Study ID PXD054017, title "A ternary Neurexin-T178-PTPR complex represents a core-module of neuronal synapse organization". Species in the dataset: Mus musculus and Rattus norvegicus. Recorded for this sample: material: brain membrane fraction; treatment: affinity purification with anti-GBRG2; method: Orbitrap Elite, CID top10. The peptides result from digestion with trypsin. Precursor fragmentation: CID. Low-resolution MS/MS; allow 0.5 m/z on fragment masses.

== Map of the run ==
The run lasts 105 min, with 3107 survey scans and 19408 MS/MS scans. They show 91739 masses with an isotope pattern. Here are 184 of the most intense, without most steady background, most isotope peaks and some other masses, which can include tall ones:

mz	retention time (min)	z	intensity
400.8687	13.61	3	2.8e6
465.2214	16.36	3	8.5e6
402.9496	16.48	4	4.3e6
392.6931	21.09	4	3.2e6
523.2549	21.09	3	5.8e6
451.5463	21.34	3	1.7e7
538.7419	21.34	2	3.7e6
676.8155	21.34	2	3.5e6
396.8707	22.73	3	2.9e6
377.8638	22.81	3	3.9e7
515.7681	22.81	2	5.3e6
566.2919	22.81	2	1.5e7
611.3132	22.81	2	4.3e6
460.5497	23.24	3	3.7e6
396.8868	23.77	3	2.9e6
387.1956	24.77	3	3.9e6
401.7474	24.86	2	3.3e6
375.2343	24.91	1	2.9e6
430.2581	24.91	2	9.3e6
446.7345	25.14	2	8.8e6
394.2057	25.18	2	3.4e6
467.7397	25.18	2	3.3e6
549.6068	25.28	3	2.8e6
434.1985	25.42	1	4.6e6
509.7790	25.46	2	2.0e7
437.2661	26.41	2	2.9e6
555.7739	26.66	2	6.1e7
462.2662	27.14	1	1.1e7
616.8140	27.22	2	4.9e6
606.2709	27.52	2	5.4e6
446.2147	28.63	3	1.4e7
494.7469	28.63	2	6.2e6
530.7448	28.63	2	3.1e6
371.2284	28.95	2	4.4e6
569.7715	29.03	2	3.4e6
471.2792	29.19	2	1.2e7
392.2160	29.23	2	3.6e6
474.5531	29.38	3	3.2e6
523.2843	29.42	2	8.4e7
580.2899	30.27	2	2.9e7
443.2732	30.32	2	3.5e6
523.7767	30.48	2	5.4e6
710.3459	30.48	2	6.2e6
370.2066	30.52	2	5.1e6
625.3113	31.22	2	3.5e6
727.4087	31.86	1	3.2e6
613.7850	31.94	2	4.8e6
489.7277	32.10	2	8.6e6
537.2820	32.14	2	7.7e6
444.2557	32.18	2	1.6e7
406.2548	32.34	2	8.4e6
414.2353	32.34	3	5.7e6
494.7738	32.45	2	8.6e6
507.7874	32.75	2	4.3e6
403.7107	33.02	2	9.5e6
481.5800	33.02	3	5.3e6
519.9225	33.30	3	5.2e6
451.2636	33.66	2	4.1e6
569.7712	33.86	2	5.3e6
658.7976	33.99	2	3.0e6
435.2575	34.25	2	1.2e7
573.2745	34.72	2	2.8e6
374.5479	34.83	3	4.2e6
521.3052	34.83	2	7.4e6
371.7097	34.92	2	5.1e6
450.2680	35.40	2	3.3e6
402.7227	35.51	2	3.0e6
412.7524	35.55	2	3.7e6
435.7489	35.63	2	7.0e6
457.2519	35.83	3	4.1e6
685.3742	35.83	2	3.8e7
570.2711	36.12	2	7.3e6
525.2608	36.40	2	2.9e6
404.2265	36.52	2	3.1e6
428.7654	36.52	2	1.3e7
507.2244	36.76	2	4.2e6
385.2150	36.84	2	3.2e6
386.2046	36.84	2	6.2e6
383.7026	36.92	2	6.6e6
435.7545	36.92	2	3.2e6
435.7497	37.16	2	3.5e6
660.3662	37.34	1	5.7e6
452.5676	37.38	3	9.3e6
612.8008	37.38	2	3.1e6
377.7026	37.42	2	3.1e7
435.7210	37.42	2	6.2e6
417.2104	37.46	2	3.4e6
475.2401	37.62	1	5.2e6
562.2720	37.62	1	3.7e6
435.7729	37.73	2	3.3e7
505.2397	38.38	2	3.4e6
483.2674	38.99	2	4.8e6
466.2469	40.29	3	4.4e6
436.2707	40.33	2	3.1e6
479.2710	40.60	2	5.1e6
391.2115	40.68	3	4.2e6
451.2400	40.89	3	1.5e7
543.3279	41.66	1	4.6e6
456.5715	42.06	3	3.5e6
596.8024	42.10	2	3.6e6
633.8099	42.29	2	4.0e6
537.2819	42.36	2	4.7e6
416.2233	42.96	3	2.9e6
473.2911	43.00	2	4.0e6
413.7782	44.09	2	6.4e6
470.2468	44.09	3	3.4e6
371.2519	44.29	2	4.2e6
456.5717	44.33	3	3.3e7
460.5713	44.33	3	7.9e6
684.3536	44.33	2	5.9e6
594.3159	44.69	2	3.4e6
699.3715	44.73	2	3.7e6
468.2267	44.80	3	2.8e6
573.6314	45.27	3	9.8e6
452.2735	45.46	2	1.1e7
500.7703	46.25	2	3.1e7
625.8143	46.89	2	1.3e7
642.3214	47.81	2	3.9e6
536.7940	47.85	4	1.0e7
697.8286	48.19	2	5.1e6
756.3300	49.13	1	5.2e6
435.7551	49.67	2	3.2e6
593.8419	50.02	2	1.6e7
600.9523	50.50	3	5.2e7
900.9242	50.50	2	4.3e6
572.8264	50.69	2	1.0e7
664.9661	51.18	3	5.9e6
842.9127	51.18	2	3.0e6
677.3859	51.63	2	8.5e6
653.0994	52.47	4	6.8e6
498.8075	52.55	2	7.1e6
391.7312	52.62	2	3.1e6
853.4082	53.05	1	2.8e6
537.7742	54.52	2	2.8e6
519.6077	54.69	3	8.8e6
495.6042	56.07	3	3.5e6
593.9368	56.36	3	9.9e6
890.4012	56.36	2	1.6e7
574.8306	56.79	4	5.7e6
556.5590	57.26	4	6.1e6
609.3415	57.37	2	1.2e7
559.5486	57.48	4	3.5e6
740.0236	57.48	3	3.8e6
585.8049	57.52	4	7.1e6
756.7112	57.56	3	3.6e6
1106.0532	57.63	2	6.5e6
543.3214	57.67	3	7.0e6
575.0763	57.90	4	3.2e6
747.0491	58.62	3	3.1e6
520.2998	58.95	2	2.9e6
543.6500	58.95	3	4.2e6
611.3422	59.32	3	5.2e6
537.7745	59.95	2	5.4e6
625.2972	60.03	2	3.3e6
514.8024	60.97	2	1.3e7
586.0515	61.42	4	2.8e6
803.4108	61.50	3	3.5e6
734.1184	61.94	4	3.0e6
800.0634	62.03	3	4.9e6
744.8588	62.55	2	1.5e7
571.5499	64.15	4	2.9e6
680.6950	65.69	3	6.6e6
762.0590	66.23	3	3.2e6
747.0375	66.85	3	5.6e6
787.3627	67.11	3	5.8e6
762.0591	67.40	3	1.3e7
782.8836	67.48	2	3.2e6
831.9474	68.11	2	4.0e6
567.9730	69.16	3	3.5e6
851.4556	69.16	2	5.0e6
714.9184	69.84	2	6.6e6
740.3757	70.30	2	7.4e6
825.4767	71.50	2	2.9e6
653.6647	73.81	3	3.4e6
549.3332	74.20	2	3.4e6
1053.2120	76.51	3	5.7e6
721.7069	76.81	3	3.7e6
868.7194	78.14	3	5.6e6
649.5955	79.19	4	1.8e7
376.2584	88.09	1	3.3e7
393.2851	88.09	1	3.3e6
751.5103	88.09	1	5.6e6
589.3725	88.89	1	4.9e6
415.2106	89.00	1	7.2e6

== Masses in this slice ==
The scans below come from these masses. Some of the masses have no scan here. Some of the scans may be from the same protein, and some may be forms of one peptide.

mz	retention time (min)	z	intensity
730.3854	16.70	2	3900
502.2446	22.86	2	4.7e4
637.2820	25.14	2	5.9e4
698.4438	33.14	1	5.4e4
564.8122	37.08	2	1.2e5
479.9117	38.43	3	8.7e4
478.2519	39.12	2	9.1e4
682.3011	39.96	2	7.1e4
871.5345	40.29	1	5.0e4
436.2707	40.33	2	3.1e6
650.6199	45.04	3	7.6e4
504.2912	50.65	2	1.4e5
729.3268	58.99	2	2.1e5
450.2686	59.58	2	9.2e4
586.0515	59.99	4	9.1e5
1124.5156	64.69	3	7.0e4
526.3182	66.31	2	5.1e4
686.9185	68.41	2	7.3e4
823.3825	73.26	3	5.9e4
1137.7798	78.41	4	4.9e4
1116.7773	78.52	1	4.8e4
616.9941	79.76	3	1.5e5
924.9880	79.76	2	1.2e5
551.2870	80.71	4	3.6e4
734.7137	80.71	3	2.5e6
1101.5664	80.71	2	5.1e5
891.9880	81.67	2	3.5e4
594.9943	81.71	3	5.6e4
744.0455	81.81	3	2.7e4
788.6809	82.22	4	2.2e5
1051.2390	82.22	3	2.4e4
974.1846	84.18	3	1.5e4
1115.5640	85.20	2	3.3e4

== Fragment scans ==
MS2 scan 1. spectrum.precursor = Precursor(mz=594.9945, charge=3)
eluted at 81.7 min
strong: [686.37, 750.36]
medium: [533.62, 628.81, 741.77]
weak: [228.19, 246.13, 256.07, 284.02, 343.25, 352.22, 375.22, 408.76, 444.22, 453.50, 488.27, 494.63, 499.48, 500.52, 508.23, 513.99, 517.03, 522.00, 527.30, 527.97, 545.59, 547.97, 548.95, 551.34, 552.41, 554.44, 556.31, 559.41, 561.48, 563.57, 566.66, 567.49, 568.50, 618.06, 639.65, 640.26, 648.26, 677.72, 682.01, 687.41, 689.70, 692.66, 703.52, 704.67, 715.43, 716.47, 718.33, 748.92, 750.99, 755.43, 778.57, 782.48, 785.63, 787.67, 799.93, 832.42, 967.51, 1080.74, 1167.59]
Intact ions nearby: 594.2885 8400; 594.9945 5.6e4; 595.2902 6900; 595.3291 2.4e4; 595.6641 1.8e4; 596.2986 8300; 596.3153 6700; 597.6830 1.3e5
Labelled peaks: 375.22 y3 +EAR, 488.27 y4 +L, 352.22 y6^2 +SK, 408.76 y7^2 +I, 508.23 y9^2 +QA, 628.81 y11^2 +LQ, 686.37 y12^2 +D, 750.36 y13^2 +Q, 799.93 y14^2 +V, 533.62 y14^3, 284.02 b3 +(fo)-GVV, 527.30 b5 +QD, 648.26 b12^2, 563.57 y10-18^2, 256.07 a3, 741.77 y13-18^2 or y13-17^2
Top candidate: (fo)-GVVQDLQQAISKLEAR (0.85)
Source protein: Elongation factor 1-delta (Eef1d, P57776)

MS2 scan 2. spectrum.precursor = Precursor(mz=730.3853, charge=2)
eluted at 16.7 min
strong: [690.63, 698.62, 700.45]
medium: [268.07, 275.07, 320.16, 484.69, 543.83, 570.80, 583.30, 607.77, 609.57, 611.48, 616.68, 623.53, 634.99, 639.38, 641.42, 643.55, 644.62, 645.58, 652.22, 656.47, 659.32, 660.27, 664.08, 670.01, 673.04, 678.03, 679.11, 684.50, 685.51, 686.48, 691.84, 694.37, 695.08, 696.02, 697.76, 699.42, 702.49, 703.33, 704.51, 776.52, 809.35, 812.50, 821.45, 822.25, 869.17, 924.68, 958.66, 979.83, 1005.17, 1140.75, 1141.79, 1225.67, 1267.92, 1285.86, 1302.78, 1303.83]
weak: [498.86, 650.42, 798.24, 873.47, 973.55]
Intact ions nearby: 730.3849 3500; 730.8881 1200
Labelled peaks: 639.38 y5, 776.52 y6 +H, 1140.75 y10, 1303.83 y11 +Y, 320.16 b2 +RY, 684.50 b6, 821.45 b7 +H, 958.66 b8 +H, 543.83 b9^2 +Q, 1285.86 b11 +AQ, 1141.79 y10 iso1
Top candidate: RYPGPLHHQAQR (0.95)
Source protein: ELAV-like protein 4 (Elavl4, Q61701)

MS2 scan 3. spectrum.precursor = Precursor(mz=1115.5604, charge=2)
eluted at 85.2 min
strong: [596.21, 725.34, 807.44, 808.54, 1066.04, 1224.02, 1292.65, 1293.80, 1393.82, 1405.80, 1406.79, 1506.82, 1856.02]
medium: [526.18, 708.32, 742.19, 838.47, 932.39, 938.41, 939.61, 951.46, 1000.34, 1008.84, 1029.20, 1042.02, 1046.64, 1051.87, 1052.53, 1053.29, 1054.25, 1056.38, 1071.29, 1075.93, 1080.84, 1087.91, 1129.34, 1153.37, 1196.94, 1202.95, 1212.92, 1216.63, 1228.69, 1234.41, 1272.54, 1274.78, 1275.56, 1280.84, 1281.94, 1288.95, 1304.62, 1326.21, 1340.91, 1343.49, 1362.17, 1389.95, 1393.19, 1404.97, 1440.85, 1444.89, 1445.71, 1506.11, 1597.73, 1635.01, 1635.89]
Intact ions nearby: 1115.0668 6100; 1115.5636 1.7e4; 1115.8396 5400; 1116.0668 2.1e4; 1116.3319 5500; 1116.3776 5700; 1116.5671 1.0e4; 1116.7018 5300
Labelled peaks: 596.21 y5, 725.34 y6 +E, 838.47 y7 +L, 951.46 y8 +L, 1292.65 y11 +LNN, 1405.80 y12 +I, 526.18 b5, 938.41 b9, 1635.01 b15, 807.44 b8-18, 1406.79 y12 iso1, 1635.89 b15 iso1
Top candidate: (fo)-VPEGDVTVILNNLLEGYDNK (0.35)
Source protein: Gamma-aminobutyric acid receptor subunit gamma-2 (Gabrg2, P22723), if the peptide is right

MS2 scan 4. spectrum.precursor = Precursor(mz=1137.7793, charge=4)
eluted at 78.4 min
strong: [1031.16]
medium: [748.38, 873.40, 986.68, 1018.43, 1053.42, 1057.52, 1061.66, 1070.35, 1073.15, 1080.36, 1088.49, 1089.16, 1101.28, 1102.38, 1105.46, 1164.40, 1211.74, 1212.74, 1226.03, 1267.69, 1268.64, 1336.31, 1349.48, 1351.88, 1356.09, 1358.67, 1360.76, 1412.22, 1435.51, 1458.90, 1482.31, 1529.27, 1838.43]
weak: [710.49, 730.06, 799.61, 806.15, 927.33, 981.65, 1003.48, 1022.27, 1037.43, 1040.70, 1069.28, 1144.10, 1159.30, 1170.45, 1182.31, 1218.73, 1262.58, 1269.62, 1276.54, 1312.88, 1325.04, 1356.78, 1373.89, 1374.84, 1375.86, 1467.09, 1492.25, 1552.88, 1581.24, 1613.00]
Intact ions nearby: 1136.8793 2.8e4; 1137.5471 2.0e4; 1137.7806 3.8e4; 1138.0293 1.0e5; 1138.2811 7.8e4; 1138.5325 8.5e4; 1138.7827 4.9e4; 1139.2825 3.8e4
Labelled peaks: none made
Top candidate: unassigned

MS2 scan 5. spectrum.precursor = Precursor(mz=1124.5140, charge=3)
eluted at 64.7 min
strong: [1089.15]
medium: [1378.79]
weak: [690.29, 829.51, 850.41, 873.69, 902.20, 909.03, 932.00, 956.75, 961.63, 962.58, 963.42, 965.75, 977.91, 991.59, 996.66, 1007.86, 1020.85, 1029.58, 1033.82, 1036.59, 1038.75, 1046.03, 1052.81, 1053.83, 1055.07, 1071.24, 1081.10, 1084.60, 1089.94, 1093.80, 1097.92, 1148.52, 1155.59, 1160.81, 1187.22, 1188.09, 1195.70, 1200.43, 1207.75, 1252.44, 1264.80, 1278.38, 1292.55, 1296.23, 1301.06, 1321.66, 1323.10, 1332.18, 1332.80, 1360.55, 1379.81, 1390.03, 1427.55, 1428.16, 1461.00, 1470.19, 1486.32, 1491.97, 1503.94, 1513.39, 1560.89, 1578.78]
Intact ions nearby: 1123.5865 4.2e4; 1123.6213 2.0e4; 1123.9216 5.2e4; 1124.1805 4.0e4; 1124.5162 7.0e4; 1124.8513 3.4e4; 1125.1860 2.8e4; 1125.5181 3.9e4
Labelled peaks: 909.03 y19^2, 1332.80 y26^2, 1470.19 y28^2 +C(cam)D, 1187.22 y24-18^2
Top candidate: ESESC(cam)DC(cam)LQGFQLTHSLGGGTGSGM(ox)GTLLIS(fo)K (0.15) or ESESC(cam)DC(cam)LQGFQLTHSLGGGTGSGM(ox)GT(fo)LLISK (0.10) or ESESC(cam)DC(cam)LQGFQLTHSLGGGTGS(fo)GM(ox)GTLLISK (0.05)
Source protein: Tubulin beta-2A chain (Tubb2a, Q7TMM9) (or a close relative), if the peptide is right

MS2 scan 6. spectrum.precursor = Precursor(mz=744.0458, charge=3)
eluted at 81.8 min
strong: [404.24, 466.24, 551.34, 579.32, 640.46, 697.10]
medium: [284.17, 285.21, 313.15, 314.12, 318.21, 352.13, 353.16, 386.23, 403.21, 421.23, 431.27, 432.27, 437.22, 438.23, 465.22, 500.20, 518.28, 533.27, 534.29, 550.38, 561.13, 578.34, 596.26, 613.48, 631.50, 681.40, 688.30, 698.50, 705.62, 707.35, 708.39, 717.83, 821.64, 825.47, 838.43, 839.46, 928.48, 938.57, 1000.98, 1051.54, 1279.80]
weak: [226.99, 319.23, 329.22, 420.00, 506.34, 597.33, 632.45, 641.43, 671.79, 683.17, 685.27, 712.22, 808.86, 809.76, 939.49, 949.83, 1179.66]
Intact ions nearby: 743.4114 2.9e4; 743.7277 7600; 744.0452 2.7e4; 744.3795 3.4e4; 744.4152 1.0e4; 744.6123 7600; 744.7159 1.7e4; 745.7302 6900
Labelled peaks: none made
Top candidate: no peptide assigned

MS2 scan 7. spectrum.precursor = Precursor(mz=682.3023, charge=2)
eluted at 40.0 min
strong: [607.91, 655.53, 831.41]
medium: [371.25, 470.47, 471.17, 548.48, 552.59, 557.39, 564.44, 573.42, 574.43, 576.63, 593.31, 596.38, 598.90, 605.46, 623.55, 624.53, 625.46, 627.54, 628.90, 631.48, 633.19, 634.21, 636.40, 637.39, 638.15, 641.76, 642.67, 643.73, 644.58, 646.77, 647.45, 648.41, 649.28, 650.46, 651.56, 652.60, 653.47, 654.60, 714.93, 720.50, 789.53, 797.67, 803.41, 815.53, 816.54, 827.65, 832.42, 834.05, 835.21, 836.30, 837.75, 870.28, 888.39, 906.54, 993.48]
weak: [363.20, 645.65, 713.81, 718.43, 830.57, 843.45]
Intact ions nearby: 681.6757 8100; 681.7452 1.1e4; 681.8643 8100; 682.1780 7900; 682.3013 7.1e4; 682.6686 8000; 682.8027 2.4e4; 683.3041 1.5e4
Labelled peaks: 363.20 y3 +TSR, 605.46 y5 +EL, 720.50 y6 +D, 906.54 y8 +GE, 993.48 y9 +S, 371.25 b3 +(fo)-NVE, 888.39 b8
Top candidate: (fo)-NVESGEDELTSR (0.35)
Source protein: Serine/threonine-protein phosphatase PGAM5, mitochondrial (Pgam5, Q8BX10), if the peptide is right

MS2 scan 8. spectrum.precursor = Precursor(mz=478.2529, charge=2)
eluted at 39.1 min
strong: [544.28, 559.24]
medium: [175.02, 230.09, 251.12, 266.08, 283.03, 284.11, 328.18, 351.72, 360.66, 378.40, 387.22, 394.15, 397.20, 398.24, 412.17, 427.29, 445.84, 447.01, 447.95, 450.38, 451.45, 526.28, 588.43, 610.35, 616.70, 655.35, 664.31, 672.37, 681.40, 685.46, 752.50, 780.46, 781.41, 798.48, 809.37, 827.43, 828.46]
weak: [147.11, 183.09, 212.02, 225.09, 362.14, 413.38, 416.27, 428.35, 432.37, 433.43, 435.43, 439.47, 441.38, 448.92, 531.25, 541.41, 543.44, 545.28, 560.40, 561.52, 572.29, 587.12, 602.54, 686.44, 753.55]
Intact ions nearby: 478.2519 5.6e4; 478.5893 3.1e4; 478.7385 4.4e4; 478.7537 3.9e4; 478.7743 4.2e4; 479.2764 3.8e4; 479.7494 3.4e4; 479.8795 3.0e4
Labelled peaks: 147.11 y1 +K, 397.20 y3 +LH, 544.28 y4 +F, 387.22 y6^2 +TQ, 183.09 b2 +(pyro)-QA, 412.17 b4 +TQ, 559.24 b5 +F, 809.37 b7 +LH, 827.43 y7-17, 394.15 b4-18, 266.08 b3-18 or y2-18, 284.11 y2 or b3, 655.35 y5-17 or b6-17, 672.37 y5 or b6, 545.28 y4 iso1, 560.40 b5 iso1
Top candidate: (pyro)-QATQFLHK (0.99)
Source protein: Nuclear receptor-interacting protein 2 (Nrip2, Q9JHR9)

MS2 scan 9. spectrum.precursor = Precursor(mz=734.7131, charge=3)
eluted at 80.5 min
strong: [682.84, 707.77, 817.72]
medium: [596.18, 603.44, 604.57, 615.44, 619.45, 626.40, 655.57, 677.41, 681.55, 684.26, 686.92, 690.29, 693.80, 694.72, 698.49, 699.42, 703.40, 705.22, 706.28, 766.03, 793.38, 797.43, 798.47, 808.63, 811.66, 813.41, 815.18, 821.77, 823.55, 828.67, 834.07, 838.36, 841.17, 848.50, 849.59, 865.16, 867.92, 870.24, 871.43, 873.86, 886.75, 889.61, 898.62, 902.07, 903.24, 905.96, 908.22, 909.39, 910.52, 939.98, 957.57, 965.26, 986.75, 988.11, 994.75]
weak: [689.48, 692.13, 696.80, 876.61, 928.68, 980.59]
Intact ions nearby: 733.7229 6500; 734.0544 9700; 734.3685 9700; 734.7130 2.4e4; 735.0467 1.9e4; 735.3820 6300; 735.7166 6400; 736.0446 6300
Labelled peaks: 596.18 y5, 838.36 y7 +LE, 703.40 y12^2, 698.49 b7, 797.43 b8 +V, 626.40 b12^2, 682.84 b13^2 +L, 910.52 b9 or y16^2
Top candidate: VPEGDVTVILNNLLEGYDNK (0.90)
Source protein: Gamma-aminobutyric acid receptor subunit gamma-2 (Gabrg2, P22723)

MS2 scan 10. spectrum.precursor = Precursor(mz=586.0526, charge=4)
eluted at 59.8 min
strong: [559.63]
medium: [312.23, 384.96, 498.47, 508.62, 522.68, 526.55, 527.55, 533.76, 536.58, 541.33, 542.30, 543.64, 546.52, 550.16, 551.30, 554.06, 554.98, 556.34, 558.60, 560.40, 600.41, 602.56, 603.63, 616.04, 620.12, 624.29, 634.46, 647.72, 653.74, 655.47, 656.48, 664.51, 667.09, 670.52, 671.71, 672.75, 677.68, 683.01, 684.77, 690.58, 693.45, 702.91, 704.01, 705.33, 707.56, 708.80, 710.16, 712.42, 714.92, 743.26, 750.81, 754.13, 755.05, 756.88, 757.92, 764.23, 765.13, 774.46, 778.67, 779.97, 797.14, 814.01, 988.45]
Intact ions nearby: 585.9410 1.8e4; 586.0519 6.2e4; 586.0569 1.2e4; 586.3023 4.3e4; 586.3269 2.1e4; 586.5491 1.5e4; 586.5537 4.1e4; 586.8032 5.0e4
Labelled peaks: none made
Top candidate: none found

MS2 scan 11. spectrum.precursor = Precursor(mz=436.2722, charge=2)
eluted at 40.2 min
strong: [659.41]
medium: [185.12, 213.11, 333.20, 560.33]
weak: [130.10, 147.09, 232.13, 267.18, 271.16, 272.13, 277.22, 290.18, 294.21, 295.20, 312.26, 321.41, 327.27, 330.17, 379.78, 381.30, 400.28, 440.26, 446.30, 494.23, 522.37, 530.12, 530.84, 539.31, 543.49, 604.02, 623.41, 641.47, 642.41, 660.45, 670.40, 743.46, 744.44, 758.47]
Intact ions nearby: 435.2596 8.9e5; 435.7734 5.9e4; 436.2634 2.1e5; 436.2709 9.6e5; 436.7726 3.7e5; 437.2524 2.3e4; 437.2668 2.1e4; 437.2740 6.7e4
Labelled peaks: 232.13 y2 +GR, 333.20 y3 +T, 446.30 y4 +L, 560.33 y5 +N, 659.41 y6 +V, 330.17 y6^2, 758.47 y7 +V, 213.11 b2 +IV, 312.26 b3 +V, 539.31 b5 +NL, 642.41 y6-17, 295.20 b3-17, 522.37 b5-17, 185.12 a2, 660.45 y6 iso1
Top candidate: IVVNLTGR (0.99)
Source protein: Small ribosomal subunit protein uS8 (Rps15a, P62245)

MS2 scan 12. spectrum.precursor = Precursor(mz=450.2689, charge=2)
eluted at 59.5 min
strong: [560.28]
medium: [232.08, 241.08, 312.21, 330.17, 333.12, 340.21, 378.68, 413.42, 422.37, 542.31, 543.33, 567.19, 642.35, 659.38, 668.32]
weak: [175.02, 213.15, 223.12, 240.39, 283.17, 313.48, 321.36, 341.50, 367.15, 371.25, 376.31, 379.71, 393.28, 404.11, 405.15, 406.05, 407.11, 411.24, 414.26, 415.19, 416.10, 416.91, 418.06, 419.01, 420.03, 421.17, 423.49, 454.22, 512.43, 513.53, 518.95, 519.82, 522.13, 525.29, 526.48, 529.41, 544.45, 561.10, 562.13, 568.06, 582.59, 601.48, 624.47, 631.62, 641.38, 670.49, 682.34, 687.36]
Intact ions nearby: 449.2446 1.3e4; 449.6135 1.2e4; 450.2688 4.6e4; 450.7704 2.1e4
Compared with scan 11, this peptide measures about 27.99 Da heavier. Recurring here: scan 11's y2, y3, y5, y6 and y6^2. Shifted by that mass: that scan's b2 to 241.08, b3 to 340.21, b5 to 567.19.
Labelled peaks: 175.02 y1 +R, 232.08 y2 +G, 333.12 y3 +T, 560.28 y5 +NL, 659.38 y6 +V, 330.17 y6^2, 241.08 b2 +(fo)-IV, 340.21 b3 +V, 454.22 b4 +N, 567.19 b5 +L, 668.32 b6 +T, 542.31 y5-18, 543.33 y5-17, 641.38 y6-18, 642.35 y6-17, 223.12 b2-18, 213.15 a2, 312.21 a3, 544.45 y5-17 iso1, 561.10 y5 iso1, 568.06 b5 iso1
Top candidate: (fo)-IVVNLTGR (0.90)
Source protein: Small ribosomal subunit protein uS8 (Rps15a, P62245)

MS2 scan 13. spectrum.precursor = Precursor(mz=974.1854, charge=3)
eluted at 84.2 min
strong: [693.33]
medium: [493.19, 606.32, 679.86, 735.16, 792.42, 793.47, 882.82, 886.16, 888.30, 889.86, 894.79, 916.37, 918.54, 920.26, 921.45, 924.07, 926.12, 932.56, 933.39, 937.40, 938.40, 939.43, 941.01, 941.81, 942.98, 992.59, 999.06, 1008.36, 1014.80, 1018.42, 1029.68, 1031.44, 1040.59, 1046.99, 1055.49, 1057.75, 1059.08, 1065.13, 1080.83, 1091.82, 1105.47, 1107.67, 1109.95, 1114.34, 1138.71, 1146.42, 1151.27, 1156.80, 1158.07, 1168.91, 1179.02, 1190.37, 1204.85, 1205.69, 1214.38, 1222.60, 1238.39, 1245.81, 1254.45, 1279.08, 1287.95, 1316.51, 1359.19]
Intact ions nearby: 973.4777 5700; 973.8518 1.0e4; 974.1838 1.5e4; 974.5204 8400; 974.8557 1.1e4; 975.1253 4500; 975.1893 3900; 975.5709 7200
Labelled peaks: 493.19 y4, 606.32 y5 +L, 693.33 y6 +S, 792.42 y7 +V, 992.59 y9 +SL, 1107.67 y10 +D, 1222.60 y11 +D, 679.86 b14^2, 1114.34 b22^2, 1158.07 b23^2 +S, 1214.38 b24^2 +L, 1287.95 b25^2 +F, 793.47 y7 iso1
Top candidate: LLADPTGAFGKATDLLLDDSLVSLFGNR picked at isotope +1 (0.99)
Source protein: Peroxiredoxin-5, mitochondrial (Prdx5, P99029)

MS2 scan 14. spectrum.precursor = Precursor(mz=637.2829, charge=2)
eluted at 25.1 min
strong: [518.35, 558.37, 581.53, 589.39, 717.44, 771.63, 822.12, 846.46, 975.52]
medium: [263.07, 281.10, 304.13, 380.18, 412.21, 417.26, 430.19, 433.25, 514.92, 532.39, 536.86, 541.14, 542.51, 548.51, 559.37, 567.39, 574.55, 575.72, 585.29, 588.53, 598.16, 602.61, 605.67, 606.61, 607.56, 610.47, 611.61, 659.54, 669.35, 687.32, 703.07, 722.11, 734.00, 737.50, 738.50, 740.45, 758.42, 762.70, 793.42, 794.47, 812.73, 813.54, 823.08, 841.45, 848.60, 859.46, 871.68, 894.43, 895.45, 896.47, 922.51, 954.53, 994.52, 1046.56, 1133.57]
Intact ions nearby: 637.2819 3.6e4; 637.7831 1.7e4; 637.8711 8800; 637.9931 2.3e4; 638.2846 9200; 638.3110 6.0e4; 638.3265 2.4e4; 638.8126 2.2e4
Labelled peaks: none made
Top candidate: no reliable match

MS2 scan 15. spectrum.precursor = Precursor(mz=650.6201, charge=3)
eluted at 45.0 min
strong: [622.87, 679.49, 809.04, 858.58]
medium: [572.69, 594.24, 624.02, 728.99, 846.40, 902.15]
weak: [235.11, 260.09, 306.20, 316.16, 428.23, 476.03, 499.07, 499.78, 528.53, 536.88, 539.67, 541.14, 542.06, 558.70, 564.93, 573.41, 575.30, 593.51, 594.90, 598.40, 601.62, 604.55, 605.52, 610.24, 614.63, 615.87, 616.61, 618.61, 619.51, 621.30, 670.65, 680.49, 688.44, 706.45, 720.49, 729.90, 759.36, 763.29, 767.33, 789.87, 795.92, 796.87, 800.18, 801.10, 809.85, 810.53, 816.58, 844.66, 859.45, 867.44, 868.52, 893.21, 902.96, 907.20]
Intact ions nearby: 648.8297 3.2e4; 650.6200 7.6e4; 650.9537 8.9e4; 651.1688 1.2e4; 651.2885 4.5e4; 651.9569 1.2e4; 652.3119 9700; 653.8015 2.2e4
Labelled peaks: 594.24 y9^2, 622.87 y10^2 +G, 679.49 y11^2 +L, 728.99 y12^2 +V, 809.04 y13^2 +C(cam), 858.58 y14^2 +V, 572.69 y14^3, 902.15 y15^2 +S, 235.11 b2 +FS, 706.45 b6, 763.29 b7 +G, 306.20 a3
Top candidate: FSVC(cam)VLGDQQH(cam)C(cam)DEAK (0.50) or FSVC(cam)VLGD(cam)QQHC(cam)DEAK (0.20)
Source protein: Large ribosomal subunit protein uL1 (Rpl10a, P62907, Rattus norvegicus), if the peptide is right

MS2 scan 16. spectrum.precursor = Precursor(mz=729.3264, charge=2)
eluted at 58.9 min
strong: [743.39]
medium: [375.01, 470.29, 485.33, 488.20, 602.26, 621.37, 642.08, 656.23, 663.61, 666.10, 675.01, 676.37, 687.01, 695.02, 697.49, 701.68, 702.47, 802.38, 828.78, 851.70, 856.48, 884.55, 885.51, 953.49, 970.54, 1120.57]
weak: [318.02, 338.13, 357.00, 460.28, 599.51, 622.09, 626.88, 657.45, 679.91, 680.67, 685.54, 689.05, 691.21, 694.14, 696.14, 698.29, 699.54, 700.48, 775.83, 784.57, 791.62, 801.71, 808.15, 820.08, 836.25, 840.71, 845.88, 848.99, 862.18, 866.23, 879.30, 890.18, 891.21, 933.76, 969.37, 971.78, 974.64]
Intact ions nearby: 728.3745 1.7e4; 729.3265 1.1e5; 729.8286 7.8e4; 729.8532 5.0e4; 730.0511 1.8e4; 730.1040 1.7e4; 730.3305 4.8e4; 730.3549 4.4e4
Labelled peaks: 338.13 y2 +YR, 485.33 y3 +F, 656.23 y5 +GN, 743.39 y6 +S, 856.48 y7 +I, 970.54 y8 +N, 318.02 b2 +(fo)-C(cam)E, 375.01 b3 +G, 488.20 b4 +I, 602.26 b5 +N, 802.38 b7 +IS, 1120.57 b10 +GNF, 953.49 y8-17, 470.29 b4-18, 460.28 a4
Top candidate: (fo)-C(cam)EGINISGNFYR (0.90)
Source protein: Large ribosomal subunit protein uL13 (Rpl13a, P19253)

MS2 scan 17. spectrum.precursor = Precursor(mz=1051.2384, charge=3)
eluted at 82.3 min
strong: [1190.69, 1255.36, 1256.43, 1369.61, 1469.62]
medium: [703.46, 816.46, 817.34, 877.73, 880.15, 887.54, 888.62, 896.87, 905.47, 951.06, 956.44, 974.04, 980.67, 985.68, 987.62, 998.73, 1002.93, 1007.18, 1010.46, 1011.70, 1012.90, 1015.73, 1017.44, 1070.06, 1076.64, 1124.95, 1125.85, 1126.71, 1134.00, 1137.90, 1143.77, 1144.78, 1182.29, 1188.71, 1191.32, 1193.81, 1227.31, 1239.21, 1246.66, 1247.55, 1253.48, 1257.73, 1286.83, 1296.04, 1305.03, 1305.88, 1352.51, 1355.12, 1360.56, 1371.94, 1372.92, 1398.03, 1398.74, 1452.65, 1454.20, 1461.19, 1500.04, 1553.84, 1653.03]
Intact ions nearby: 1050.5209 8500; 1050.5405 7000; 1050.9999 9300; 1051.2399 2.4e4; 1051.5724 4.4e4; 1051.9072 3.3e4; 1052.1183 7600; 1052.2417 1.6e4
Labelled peaks: 703.46 y6, 816.46 y7 +I, 887.54 y8 +A, 1015.73 y9 +Q, 1143.77 y10 +Q, 1371.94 y12 +DL, 1500.04 y13 +Q, 956.44 y17^2, 1012.90 y18^2 +L, 1070.06 y19^2 +N, 1134.00 y20^2 +Q, 1190.69 y21^2 +N, 1255.36 y22^2 +E, 1305.03 y23^2 +V, 1369.61 y24^2 +E, 951.06 y25^3 +L, 1469.62 y26^2 +S, 1553.84 b14, 1653.03 b15 +V, 1454.20 b26^2, 817.34 y7 iso1, 888.62 y8 iso1, 1144.78 y10 iso1, 1372.92 y12 iso1
Top candidate: ITSLEVENQNLRGVVQDLQQAISKLEAR (0.99)
Source protein: Elongation factor 1-delta (Eef1d, P57776)

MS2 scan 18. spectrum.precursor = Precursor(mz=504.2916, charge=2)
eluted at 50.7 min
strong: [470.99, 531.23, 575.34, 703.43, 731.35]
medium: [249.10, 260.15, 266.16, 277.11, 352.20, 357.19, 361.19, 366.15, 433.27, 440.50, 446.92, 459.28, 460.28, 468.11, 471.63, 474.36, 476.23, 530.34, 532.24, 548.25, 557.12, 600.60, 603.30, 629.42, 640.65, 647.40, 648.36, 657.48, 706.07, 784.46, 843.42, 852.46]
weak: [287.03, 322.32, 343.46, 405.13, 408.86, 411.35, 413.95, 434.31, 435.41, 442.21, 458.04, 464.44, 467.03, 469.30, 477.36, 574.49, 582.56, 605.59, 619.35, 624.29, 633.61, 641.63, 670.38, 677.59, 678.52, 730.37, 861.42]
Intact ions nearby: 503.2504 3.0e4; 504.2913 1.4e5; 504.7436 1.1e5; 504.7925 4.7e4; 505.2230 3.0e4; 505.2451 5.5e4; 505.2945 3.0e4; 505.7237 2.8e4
Labelled peaks: none made
Top candidate: none found

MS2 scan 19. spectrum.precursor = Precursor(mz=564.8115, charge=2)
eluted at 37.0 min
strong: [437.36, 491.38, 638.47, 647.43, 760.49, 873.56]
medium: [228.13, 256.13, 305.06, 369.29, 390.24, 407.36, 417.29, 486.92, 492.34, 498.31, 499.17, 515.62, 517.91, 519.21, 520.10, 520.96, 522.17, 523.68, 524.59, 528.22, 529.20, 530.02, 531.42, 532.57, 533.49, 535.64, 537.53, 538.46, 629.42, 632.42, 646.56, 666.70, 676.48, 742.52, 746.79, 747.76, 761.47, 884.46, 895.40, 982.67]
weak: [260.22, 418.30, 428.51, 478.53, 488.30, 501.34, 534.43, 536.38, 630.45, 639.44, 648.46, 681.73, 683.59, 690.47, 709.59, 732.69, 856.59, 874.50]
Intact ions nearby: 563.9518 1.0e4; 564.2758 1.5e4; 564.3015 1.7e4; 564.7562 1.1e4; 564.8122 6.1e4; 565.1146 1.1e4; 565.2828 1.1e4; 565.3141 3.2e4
Labelled peaks: 491.38 y4, 647.43 y5 +R, 760.49 y6 +I, 873.56 y7 +L, 437.36 y7^2, 486.92 y8^2 +V, 256.13 b2 +(fo)-QV, 369.29 b3 +L, 638.47 b5 +IR, 982.67 b8 +PC(cam)S, 629.42 y5-18, 742.52 y6-18, 856.59 y7-17, 228.13 a2, 492.34 y4 iso1, 639.44 b5 iso1, 648.46 y5 iso1, 761.47 y6 iso1, 874.50 y7 iso1
Top candidate: (fo)-QVLIRPC(cam)SK (0.90)
Source protein: Small ribosomal subunit protein uS8 (Rps15a, P62245)

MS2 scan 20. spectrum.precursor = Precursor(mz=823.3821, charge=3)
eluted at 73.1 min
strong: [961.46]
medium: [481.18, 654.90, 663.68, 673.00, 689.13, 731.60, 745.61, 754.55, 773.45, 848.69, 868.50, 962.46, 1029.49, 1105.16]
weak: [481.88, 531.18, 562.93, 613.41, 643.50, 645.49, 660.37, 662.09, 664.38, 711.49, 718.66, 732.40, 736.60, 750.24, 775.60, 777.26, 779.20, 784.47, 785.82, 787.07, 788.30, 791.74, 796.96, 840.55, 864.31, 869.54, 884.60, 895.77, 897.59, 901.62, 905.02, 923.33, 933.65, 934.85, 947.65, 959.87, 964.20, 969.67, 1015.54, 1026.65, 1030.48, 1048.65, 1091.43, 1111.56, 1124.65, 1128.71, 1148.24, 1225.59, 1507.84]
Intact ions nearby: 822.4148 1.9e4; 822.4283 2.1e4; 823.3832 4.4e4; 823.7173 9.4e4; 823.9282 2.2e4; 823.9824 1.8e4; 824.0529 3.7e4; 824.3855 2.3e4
Labelled peaks: 750.24 y6, 864.31 y7 +N, 961.46 y8 +P, 481.18 y8^2, 1124.65 y9 +Y, 562.93 y9^2, 1225.59 y10 +T, 868.50 b8, 1015.54 b9 +F, 1128.71 b10 +L, 673.00 b12^2 +DT, 1507.84 b13 +Y, 754.55 b13^2, 848.69 y14-18^2, 745.61 b13-18^2, 869.54 b8 iso1, 962.46 y8 iso1
Top candidate: DNFHGLAIFLDTYPNDETTER (0.90)
Source protein: Vesicular integral-membrane protein VIP36 (Lman2, Q9DBH5)

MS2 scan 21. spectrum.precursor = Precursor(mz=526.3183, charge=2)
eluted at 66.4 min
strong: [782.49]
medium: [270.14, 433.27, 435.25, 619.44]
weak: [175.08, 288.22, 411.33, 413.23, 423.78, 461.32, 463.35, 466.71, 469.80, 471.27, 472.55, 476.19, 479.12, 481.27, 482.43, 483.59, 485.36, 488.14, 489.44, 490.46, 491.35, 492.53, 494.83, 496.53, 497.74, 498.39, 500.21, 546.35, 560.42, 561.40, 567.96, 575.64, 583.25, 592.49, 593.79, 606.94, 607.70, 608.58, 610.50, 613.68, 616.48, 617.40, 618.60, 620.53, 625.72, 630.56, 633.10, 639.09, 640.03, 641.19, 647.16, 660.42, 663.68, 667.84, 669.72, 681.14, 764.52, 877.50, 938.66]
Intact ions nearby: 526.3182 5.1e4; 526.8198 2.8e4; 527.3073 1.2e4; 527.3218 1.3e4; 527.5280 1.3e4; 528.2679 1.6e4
Labelled peaks: 175.08 y1 +R, 288.22 y2 +L, 435.25 y3 +F, 619.44 y5 +LA, 782.49 y6 +Y, 938.66 y7 +K(fo), 270.14 b2 +LK(fo), 433.27 b3 +Y, 546.35 b4 +L, 617.40 b5 +A, 877.50 b7 +FL, 618.60 b5 iso1, 620.53 y5 iso1
Top candidate: LK(fo)YLAFLR (0.90)
Source protein: Large ribosomal subunit protein uL13 (Rpl13a, P19253)

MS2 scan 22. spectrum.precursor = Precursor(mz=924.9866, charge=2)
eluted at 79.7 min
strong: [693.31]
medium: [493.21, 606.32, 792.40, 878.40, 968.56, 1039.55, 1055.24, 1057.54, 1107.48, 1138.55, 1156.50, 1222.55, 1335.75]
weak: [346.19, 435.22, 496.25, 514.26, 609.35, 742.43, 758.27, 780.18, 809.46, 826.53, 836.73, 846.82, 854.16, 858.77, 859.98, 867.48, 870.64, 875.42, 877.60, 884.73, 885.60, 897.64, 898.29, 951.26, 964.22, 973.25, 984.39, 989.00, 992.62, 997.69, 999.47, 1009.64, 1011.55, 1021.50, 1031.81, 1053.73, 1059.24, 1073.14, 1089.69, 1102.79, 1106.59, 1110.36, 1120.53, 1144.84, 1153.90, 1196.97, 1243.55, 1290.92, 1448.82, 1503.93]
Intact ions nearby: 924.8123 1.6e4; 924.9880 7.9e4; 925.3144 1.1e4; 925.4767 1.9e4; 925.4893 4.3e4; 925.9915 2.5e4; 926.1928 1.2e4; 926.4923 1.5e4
Labelled peaks: 346.19 y3 +GNR, 493.21 y4 +F, 606.32 y5 +L, 693.31 y6 +S, 792.40 y7 +V, 992.62 y9 +SL, 1107.48 y10 +D, 1222.55 y11 +D, 1335.75 y12 +L, 1448.82 y13 +L, 514.26 b5, 742.43 b7 +LD, 1057.54 b10 +DSL, 1156.50 b11 +V, 1243.55 b12 +S, 496.25 b5-18, 609.35 b6-18, 1039.55 b10-18, 1138.55 b11-18
Top candidate: ATDLLLDDSLVSLFGNR (0.99)
Source protein: Peroxiredoxin-5, mitochondrial (Prdx5, P99029)

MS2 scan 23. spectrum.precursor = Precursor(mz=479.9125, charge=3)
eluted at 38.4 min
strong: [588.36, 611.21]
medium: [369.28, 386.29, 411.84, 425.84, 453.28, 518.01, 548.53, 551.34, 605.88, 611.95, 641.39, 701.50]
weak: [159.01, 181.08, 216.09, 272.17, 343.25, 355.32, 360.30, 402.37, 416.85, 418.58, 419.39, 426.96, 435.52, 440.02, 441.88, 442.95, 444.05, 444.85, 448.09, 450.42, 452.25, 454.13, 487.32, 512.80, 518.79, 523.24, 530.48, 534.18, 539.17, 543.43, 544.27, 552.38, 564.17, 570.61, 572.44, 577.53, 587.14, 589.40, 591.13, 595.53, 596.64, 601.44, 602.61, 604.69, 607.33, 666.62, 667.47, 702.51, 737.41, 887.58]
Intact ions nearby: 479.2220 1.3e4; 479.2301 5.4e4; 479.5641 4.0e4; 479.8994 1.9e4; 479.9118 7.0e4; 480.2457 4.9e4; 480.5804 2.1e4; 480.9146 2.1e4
Labelled peaks: 386.29 y3 +PNR, 487.32 y4 +T, 588.36 y5 +T, 701.50 y6 +I, 887.58 y7 +W, 512.80 y8^2 +H, 548.53 y9^2 +A, 605.88 y10^2 +D, 641.39 y11^2 +A, 343.25 b3 +(fo)-KAD, 551.34 b5 +AH, 737.41 b6 +W, 425.84 b7^2 +I, 272.17 y2-17, 416.85 b7-18^2, 518.01 b9-18^2, 369.28 b6^2 or y3-17, 552.38 b5 iso1, 589.40 y5 iso1, 702.51 y6 iso1
Top candidate: (fo)-KADAHWITTPNR (0.65) or K(fo)ADAHWITTPNR (0.25)
Source protein: Gamma-aminobutyric acid receptor subunit gamma-2 (Gabrg2, P22723)

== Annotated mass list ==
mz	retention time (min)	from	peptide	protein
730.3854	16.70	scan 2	RYPGPLHHQAQR	Elavl4
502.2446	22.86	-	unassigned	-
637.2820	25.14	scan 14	unassigned	-
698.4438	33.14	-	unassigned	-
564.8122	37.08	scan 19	(fo)-QVLIRPC(cam)SK	Rps15a
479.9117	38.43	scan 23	(fo)-KADAHWITTPNR (site uncertain)	Gabrg2
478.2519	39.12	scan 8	(pyro)-QATQFLHK	Nrip2
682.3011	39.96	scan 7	(fo)-NVESGEDELTSR (only a guess)	Pgam5, if the peptide is right
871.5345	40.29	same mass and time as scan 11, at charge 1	IVVNLTGR	Rps15a
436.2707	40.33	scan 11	IVVNLTGR	Rps15a
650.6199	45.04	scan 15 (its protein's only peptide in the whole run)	FSVC(cam)VLGDQQH(cam)C(cam)DEAK (only a guess)	Rpl10a, if the peptide is right (rests on one peptide)
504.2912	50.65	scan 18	unassigned	-
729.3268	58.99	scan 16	(fo)-C(cam)EGINISGNFYR	Rpl13a
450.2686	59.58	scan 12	(fo)-IVVNLTGR	Rps15a
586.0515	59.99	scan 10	unassigned	-
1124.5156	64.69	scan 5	ESESC(cam)DC(cam)LQGFQLTHSLGGGTGSGM(ox)GTLLIS(fo)K (only a guess)	Tubb2a (or a close relative), if the peptide is right
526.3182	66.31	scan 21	LK(fo)YLAFLR	Rpl13a
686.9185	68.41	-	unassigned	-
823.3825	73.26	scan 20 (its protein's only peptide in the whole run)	DNFHGLAIFLDTYPNDETTER	Lman2 (rests on one peptide)
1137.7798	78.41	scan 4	unassigned	-
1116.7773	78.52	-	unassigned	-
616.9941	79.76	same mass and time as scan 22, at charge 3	ATDLLLDDSLVSLFGNR	Prdx5
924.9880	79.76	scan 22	ATDLLLDDSLVSLFGNR	Prdx5
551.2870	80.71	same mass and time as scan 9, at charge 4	VPEGDVTVILNNLLEGYDNK	Gabrg2
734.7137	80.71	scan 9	VPEGDVTVILNNLLEGYDNK	Gabrg2
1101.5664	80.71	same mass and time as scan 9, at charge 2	VPEGDVTVILNNLLEGYDNK	Gabrg2
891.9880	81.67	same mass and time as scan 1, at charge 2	(fo)-GVVQDLQQAISKLEAR	Eef1d
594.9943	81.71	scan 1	(fo)-GVVQDLQQAISKLEAR	Eef1d
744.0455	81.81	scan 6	unassigned	-
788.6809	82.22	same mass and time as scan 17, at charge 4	ITSLEVENQNLRGVVQDLQQAISKLEAR	Eef1d
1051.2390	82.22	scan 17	ITSLEVENQNLRGVVQDLQQAISKLEAR	Eef1d
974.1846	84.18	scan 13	LLADPTGAFGKATDLLLDDSLVSLFGNR picked at isotope +1	Prdx5
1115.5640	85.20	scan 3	(fo)-VPEGDVTVILNNLLEGYDNK (only a guess)	Gabrg2, if the peptide is right

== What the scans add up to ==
- Scans 1 and 17: 2 peptides of Elongation factor 1-delta (Eef1d, P57776). These scans cover residues 84-111 of its 281 residues.
- Scans 9 and 23: 2 peptides of Gamma-aminobutyric acid receptor subunit gamma-2 (Gabrg2, P22723). These scans cover residues 60-79 and 156-167 of its 474 residues. Scan 3 may belong here too.
- Scans 11, 12 and 19: 2 peptides of Small ribosomal subunit protein uS8 (Rps15a, P62245). These scans cover residues 24-32 and 61-68 of its 130 residues.
- Scans 13 and 22: 2 peptides of Peroxiredoxin-5, mitochondrial (Prdx5, P99029). These scans cover residues 145-172 of its 210 residues.
- Scans 16 and 21: 2 peptides of Large ribosomal subunit protein uL13 (Rpl13a, P19253). These scans cover residues 38-49 and 52-59 of its 203 residues.